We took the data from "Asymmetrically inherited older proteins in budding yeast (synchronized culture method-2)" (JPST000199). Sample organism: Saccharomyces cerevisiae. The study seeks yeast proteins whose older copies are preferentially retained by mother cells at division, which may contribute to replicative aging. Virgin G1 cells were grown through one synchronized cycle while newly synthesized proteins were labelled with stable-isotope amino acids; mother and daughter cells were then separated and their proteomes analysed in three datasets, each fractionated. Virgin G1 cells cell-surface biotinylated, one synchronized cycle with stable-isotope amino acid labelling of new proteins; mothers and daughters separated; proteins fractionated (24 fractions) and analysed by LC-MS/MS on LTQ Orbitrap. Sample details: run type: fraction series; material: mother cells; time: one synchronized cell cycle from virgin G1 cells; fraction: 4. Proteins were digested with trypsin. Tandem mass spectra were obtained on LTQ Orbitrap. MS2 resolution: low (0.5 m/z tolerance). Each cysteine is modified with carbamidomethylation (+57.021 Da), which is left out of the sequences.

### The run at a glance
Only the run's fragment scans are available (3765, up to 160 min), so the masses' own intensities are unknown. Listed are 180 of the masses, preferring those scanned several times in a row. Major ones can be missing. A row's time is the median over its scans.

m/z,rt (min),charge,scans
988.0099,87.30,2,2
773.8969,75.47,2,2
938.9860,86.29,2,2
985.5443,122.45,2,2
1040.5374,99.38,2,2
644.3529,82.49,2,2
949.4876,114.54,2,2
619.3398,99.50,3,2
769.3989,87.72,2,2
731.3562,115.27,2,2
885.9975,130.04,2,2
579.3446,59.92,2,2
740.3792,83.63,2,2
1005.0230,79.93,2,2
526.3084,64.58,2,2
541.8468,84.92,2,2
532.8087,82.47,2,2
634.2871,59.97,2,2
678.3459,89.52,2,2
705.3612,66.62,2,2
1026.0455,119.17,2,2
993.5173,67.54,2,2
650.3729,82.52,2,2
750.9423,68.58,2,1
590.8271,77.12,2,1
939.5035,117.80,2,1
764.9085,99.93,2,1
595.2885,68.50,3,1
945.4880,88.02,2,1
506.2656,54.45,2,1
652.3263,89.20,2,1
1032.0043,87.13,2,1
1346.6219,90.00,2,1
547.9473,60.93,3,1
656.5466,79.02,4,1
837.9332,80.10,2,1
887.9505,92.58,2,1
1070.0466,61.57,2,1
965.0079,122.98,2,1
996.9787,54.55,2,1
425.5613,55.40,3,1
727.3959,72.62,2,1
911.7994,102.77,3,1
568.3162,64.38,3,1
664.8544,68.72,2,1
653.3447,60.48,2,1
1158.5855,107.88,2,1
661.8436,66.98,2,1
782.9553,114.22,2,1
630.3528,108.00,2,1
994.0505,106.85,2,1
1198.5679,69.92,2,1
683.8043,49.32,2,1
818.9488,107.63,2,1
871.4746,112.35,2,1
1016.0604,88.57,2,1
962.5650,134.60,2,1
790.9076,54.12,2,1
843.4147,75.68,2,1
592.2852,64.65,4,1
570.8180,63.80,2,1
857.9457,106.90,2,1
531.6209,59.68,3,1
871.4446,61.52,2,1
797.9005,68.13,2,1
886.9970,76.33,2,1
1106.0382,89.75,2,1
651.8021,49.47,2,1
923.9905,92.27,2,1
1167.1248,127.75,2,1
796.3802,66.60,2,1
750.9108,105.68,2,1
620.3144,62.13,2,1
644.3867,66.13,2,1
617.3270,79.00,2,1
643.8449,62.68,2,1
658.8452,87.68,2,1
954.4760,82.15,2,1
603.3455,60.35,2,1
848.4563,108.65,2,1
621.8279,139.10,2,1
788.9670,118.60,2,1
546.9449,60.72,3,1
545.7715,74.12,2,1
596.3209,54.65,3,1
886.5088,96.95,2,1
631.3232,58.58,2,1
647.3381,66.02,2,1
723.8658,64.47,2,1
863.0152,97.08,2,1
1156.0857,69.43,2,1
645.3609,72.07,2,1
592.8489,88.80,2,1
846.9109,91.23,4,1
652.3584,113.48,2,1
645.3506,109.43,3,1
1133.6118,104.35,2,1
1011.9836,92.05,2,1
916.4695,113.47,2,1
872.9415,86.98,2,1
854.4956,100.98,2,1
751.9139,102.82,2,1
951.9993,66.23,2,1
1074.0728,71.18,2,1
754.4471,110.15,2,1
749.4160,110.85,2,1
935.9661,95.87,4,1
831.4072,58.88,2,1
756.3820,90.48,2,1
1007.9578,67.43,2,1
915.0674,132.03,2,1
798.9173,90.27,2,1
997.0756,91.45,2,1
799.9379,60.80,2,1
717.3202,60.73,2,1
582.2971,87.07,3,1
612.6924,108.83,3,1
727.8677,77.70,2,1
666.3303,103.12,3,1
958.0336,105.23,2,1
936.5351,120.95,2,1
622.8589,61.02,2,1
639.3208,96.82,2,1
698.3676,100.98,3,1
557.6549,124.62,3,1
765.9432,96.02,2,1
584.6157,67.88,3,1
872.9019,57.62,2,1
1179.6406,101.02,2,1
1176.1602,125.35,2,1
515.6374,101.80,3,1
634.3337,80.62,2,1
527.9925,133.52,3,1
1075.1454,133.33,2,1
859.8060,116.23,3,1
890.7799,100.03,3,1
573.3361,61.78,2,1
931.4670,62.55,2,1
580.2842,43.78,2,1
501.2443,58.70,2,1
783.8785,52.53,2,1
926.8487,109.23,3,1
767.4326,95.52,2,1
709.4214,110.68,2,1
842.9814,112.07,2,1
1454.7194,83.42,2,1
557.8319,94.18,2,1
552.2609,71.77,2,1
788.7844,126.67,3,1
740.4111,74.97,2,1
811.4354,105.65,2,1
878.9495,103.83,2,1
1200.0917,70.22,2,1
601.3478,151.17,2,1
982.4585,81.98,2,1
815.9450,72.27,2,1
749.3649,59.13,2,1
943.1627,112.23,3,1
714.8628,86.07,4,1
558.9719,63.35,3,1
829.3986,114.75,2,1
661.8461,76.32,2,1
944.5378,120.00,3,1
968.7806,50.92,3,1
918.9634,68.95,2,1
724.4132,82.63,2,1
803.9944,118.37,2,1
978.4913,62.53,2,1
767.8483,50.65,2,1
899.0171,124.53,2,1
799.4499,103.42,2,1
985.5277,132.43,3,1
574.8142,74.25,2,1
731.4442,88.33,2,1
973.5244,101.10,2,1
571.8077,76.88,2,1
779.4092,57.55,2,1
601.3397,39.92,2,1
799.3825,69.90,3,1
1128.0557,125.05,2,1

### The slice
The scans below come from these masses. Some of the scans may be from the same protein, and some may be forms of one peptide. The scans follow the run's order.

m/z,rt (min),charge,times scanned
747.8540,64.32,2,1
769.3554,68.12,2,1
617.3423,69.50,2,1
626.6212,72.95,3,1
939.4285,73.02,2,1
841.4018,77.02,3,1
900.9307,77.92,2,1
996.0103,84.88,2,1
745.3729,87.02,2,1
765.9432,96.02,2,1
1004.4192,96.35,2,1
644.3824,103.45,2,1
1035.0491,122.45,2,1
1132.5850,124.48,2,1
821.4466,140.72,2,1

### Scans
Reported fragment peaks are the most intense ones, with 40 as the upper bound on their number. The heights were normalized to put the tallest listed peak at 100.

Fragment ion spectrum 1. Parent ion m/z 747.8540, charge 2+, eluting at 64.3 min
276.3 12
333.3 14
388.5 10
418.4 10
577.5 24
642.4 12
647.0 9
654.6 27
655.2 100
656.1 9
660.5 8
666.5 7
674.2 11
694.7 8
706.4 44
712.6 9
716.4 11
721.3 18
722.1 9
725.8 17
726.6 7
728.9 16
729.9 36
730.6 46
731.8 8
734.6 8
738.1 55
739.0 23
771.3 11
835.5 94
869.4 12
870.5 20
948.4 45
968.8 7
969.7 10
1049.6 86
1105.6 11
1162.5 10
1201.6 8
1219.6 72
Possible peptides:
  FQGLTIEECQNR (0.99)
Peak labels: 276.3: b2, 333.3: b3, 418.4: a4 or y6++, 577.5: y4, 642.4: b6-H2O, 660.5: b6, 706.4: y5, 835.5: y6, 948.4: y7, 1049.6: y8, 1162.5: y9, 1201.6: y10-H2O, 1219.6: y10

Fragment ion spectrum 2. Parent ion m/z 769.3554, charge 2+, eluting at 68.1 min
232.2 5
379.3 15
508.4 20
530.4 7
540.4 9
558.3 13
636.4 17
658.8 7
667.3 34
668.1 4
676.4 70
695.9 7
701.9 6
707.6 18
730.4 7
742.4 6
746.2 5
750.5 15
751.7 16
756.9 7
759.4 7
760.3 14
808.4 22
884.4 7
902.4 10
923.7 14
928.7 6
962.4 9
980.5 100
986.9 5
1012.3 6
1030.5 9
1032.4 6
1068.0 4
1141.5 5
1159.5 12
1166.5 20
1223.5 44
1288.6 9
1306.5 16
Possible peptides:
  SVQGWGDTAQEFGR (0.99)
Peak labels: 232.2: y2, 379.3: y3, 508.4: y4, 530.4: a5, 540.4: b5-H2O, 558.3: b5, 636.4: y5, 667.3: y12-H2O++, 676.4: y12++, 707.6: y6, 730.4: b7, 760.3: p-H2O++, 808.4: y7, 884.4: b9-H2O, 902.4: b9, 923.7: y8, 962.4: y9-H2O, 980.5: y9, 1030.5: b10, 1141.5: b11-H2O, 1159.5: b11, 1166.5: y10, 1223.5: y11, 1288.6: b12-H2O, 1306.5: b12

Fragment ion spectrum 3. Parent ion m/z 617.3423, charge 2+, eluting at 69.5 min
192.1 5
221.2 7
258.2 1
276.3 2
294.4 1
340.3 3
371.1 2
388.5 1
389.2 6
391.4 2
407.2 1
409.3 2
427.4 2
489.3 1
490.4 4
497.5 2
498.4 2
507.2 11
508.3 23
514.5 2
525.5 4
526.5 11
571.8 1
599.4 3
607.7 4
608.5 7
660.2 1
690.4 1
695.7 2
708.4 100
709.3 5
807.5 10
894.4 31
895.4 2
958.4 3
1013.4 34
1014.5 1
Possible peptides:
  KNALVGLFDEK (0.75)
Peak labels: 427.4: b4, 508.3: b5-H2O, 526.5: b5, 608.5: p-H2O++, 708.4: y6, 709.3: y6 isotope, 807.5: y7, 958.4: b9

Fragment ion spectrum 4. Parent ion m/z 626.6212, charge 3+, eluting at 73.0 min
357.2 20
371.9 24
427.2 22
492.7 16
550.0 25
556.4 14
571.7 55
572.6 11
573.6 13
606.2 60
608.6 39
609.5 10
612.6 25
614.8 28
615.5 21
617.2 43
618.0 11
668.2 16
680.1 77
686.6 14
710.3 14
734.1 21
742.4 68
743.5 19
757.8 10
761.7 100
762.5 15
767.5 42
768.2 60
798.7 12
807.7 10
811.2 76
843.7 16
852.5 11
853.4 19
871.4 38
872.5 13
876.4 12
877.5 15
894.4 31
Possible peptides:
  CPVYFINIEGEEHDR (0.99)
Peak labels: 357.2: b3, 371.9: y6++, 427.2: y3, 492.7: y8++, 550.0: y9++, 573.6: y14+++, 606.2: y10++, 680.1: y11++, 742.4: y6, 743.5: y6 isotope, 761.7: y12++, 811.2: y13++, 852.5: b14++, 853.4: y7-H2O, 871.4: y7, 872.5: y7 isotope, 876.4: b7-H2O, 894.4: b7

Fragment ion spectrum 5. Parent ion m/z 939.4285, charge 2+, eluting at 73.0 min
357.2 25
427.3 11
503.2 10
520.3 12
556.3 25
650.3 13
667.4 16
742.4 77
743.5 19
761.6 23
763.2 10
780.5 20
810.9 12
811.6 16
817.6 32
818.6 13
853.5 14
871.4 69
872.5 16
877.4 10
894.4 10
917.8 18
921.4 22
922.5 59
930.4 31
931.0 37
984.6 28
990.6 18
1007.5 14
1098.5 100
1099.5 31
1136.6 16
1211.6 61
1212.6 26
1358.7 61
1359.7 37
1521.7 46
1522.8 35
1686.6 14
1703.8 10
The same neutral mass as scan 4, in a different charge state and at about the same time. Shared peaks include scan 4's b3, b7, y3, y6, y7, y12++ and y13++.
Possible peptides:
  CPVYFINIEGEEHDR (0.99)
Peak labels: 357.2: b3, 427.3: y3, 503.2: b4-NH3, 520.3: b4, 556.3: y4, 650.3: b5-NH3, 667.4: b5, 742.4: y6, 743.5: y6 isotope, 761.6: y12++, 780.5: b6, 810.9: y13++, 853.5: y7-H2O, 871.4: y7, 872.5: y7 isotope, 877.4: b7-NH3, 894.4: b7, 930.4: p-H2O++, 984.6: y8, 990.6: b8-NH3, 1007.5: b8, 1098.5: y9, 1099.5: y9 isotope, 1136.6: b9, 1211.6: y10, 1212.6: y10 isotope, 1358.7: y11, 1359.7: y11 isotope, 1521.7: y12, 1522.8: y12 isotope, 1703.8: b14

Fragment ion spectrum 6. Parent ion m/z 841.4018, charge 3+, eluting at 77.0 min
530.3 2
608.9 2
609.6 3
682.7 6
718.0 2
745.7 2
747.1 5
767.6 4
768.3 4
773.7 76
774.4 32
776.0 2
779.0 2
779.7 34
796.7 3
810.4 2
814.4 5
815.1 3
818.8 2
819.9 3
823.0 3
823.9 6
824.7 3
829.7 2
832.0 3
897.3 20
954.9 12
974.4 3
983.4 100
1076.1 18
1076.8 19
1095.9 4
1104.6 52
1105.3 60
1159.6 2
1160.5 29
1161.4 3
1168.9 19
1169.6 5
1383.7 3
Possible peptides:
  SVQGWGDTAQEFGREELEEAKR (0.99)
Peak labels: 608.9: y10++, 747.1: y12++, 779.7: y20+++, 814.4: b8-NH3, 897.3: y15++, 954.9: y16++, 983.4: y17++, 1076.1: y18++, 1104.6: y19++, 1160.5: y20-NH3++, 1168.9: y20++

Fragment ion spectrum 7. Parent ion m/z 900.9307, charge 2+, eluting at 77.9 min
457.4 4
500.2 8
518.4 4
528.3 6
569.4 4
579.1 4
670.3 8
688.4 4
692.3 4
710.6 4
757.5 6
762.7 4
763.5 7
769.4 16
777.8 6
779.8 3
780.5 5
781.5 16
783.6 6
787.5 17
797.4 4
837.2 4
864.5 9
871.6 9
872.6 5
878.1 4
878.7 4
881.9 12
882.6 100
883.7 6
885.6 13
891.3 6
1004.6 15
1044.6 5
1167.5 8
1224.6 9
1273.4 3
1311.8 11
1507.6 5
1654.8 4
Possible peptides:
  VFNESGYLQNDAYFK(+6.02) (0.99)
Peak labels: 763.5: y6, 777.8: y13++, 780.5: b7-NH3, 797.4: b7, 882.6: a8, 1004.6: y8, 1167.5: y9, 1224.6: y10, 1311.8: y11

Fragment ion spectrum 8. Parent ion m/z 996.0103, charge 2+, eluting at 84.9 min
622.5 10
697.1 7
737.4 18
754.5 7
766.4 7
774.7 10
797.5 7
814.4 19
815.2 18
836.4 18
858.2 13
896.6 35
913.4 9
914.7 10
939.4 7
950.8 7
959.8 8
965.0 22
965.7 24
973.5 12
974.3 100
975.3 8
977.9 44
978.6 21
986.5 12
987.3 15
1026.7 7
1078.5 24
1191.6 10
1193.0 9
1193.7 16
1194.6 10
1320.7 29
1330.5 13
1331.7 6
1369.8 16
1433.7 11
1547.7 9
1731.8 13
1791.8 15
Possible peptides:
  AKPFNIEIIEVDCSDIK (0.99)
Peak labels: 622.5: y5, 737.4: y6, 774.7: y13++, 836.4: y7, 896.6: y15++, 987.3: p-H2O++, 1026.7: b9, 1078.5: y9, 1191.6: y10, 1320.7: y11, 1369.8: b12, 1433.7: y12, 1547.7: y13, 1731.8: b15, 1791.8: y15

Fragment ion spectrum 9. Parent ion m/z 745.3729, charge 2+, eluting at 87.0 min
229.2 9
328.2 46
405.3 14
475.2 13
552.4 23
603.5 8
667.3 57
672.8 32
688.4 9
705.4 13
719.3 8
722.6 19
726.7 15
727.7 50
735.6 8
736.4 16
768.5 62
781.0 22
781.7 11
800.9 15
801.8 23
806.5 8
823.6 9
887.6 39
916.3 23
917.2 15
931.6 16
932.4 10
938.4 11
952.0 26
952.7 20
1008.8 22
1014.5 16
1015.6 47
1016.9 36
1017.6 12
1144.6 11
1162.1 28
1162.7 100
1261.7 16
Possible peptides:
  NNVFQLTDFTER(+6.02) (0.99)
Peak labels: 229.2: b2, 328.2: b3, 475.2: b4, 603.5: b5, 688.4: y11++ or a6, 736.4: p-H2O++, 887.6: y7, 1015.6: y8, 1144.6: y9-H2O, 1162.7: y9, 1261.7: y10

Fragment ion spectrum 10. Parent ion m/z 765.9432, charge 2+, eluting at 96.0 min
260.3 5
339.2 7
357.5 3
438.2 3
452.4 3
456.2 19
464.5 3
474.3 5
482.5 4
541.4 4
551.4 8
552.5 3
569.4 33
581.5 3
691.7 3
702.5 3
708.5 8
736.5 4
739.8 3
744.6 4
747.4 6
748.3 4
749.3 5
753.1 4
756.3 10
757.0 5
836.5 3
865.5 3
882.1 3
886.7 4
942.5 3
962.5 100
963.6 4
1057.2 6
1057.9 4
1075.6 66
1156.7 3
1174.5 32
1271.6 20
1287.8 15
Possible peptides:
  DKLVLPYLDVDLK (0.99)
Peak labels: 260.3: y2, 339.2: b3-H2O, 438.2: b4-H2O, 456.2: b4, 474.3: y4, 541.4: a5, 551.4: b5-H2O, 569.4: b5, 702.5: y6, 708.5: y12++, 757.0: p-H2O++, 865.5: y7, 942.5: b8, 962.5: y8, 963.6: y8 isotope, 1075.6: y9, 1174.5: y10, 1271.6: b11, 1287.8: y11

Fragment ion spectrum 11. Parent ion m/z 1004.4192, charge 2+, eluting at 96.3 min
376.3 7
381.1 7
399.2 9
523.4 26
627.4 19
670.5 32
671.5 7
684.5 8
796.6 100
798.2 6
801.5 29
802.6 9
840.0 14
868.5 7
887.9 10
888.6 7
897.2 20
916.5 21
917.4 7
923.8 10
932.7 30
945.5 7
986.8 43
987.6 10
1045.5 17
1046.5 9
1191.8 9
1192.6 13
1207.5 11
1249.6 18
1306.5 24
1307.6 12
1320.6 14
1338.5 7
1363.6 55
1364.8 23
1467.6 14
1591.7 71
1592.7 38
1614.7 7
Possible peptides:
  GSAGGSPMGGGFEDMFFNSR (0.99)
Peak labels: 376.3: y3, 399.2: b6-H2O, 523.4: y4, 627.4: b8-H2O, 670.5: y5, 671.5: y5 isotope, 684.5: b9-H2O, 796.6: y14++, 801.5: y6, 802.6: y6 isotope, 840.0: y15++, 868.5: y16++, 887.9: y17-H2O++, 897.2: y17++, 916.5: y7, 917.4: y7 isotope, 932.7: y18++, 945.5: b12-H2O, 1045.5: y8, 1046.5: y8 isotope, 1192.6: y9, 1207.5: b14, 1249.6: y10, 1306.5: y11, 1307.6: y11 isotope, 1320.6: b15-H2O, 1338.5: b15, 1363.6: y12, 1364.8: y12 isotope, 1467.6: b16-H2O, 1591.7: y14, 1592.7: y14 isotope, 1614.7: b17-H2O

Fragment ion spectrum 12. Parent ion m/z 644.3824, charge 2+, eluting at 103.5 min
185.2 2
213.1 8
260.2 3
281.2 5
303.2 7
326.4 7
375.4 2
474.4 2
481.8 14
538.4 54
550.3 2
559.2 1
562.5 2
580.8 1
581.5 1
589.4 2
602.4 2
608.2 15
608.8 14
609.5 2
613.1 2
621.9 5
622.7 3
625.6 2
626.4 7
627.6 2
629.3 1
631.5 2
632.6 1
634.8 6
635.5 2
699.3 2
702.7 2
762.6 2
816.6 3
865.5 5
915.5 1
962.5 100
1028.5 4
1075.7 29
Compared with scan 10, the neutral mass is about 243.12 Da lighter. The peaks in common include scan 10's y2, y4, y7, y8 and y9. Moved by the same mass: that scan's b4 to 213.1 (b2 here), b5 to 326.4 (b3 here), b8 to 699.3 (b6 here), b11 to 1028.5 (b9 here).
Possible peptides:
  LVLPYLDVDLK (0.99)
Peak labels: 185.2: a2, 213.1: b2, 260.2: y2, 326.4: b3, 474.4: y4, 481.8: y8++, 538.4: y9++, 589.4: y5, 699.3: b6, 865.5: y7, 962.5: y8, 1028.5: b9, 1075.7: y9

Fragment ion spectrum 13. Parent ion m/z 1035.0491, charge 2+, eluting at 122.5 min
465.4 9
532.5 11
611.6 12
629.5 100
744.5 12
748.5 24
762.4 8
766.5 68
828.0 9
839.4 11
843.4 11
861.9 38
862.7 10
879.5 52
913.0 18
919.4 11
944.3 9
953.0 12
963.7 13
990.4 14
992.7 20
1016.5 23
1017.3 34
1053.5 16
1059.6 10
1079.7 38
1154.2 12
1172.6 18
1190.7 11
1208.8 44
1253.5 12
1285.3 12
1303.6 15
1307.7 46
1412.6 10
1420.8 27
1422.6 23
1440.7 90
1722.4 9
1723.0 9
Possible peptides:
  EDVASFIVESLLHPNATVK (0.99)
Peak labels: 532.5: y5, 629.5: y6, 744.5: b7-H2O, 748.5: y7-H2O, 762.4: b7, 766.5: y7, 828.0: y15++, 843.4: b8-H2O, 861.9: b16++, 879.5: y8, 990.4: b9, 992.7: y9, 1059.6: b10-H2O, 1079.7: y10, 1172.6: b11-H2O, 1190.7: b11 or y11-H2O, 1208.8: y11, 1303.6: b12, 1307.7: y12, 1420.8: y13, 1440.7: b13, 1723.0: b16

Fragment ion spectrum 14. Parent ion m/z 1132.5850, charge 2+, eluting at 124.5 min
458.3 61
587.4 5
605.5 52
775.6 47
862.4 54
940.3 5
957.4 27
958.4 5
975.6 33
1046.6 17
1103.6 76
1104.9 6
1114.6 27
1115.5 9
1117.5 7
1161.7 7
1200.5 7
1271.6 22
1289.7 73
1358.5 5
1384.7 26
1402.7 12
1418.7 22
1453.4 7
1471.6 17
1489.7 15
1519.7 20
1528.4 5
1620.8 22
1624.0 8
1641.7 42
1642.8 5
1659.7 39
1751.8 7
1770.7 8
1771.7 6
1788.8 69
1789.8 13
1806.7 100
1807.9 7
Possible peptides:
  LTIANMTTEWGALSGLFPVDK (0.99)
Peak labels: 458.3: y4, 587.4: y5-H2O, 605.5: y5, 775.6: y7, 862.4: y8, 957.4: b9-H2O, 975.6: y9, 1046.6: y10, 1103.6: y11, 1161.7: b10, 1200.5: b11-H2O, 1271.6: b12-H2O, 1289.7: y12, 1384.7: b13-H2O, 1402.7: b13, 1418.7: y13, 1471.6: b14-H2O, 1489.7: b14, 1519.7: y14, 1620.8: y15, 1641.7: b16-H2O, 1659.7: b16, 1751.8: y16, 1788.8: b17-H2O, 1806.7: b17, 1807.9: b17 isotope

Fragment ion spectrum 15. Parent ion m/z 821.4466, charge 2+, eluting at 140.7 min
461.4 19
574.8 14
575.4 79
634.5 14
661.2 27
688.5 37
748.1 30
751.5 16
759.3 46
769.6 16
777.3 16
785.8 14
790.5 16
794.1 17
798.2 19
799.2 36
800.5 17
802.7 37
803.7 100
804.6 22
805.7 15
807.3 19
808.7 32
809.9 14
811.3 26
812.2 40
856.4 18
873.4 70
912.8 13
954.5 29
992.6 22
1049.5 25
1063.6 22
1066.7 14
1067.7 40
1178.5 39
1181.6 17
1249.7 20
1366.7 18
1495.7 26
Possible peptides:
  LSM(+15.99)LNIRYPMLFK (0.90)
Peak labels: 461.4: b4, 575.4: b5, 688.5: b6, 798.2: y6, 812.2: p-H2O++, 954.5: y7, 1067.7: y8, 1181.6: y9, 1495.7: b12

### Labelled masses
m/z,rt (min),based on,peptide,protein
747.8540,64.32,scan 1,FQGLTIEECQNR,CIT3
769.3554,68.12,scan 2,SVQGWGDTAQEFGR,OM45
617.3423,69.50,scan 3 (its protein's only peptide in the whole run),KNALVGLFDEK (uncertain),"SRC1, if the peptide is right (rests on one peptide)"
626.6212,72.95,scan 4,CPVYFINIEGEEHDR,VAS1
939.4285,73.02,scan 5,CPVYFINIEGEEHDR,VAS1
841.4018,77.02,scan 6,SVQGWGDTAQEFGREELEEAKR,OM45
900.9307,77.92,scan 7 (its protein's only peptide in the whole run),VFNESGYLQNDAYFK(+6.02),SPC2 (rests on one peptide)
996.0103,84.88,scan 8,AKPFNIEIIEVDCSDIK,GCV2
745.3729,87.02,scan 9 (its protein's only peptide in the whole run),NNVFQLTDFTER(+6.02),PUS4 (rests on one peptide)
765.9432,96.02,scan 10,DKLVLPYLDVDLK,IDP2
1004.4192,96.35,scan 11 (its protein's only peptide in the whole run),GSAGGSPMGGGFEDMFFNSR,HLJ1 (rests on one peptide)
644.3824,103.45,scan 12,LVLPYLDVDLK,IDP2
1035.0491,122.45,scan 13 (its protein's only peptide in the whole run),EDVASFIVESLLHPNATVK,YMR090W (rests on one peptide)
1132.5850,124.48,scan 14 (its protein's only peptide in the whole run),LTIANMTTEWGALSGLFPVDK,LYS4 (rests on one peptide)
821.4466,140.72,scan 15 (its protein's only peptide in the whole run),LSM(+15.99)LNIRYPMLFK,UFD1 (rests on one peptide)

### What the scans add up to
- Scans 2 and 6: 2 peptides of Mitochondrial outer membrane protein OM45 (OM45, P16547). These scans cover residues 219-240 of its 393 residues.
- Scans 10 and 12: 2 peptides of Isocitrate dehydrogenase [NADP] cytoplasmic (IDP2, P41939). These scans cover residues 28-40 of its 412 residues.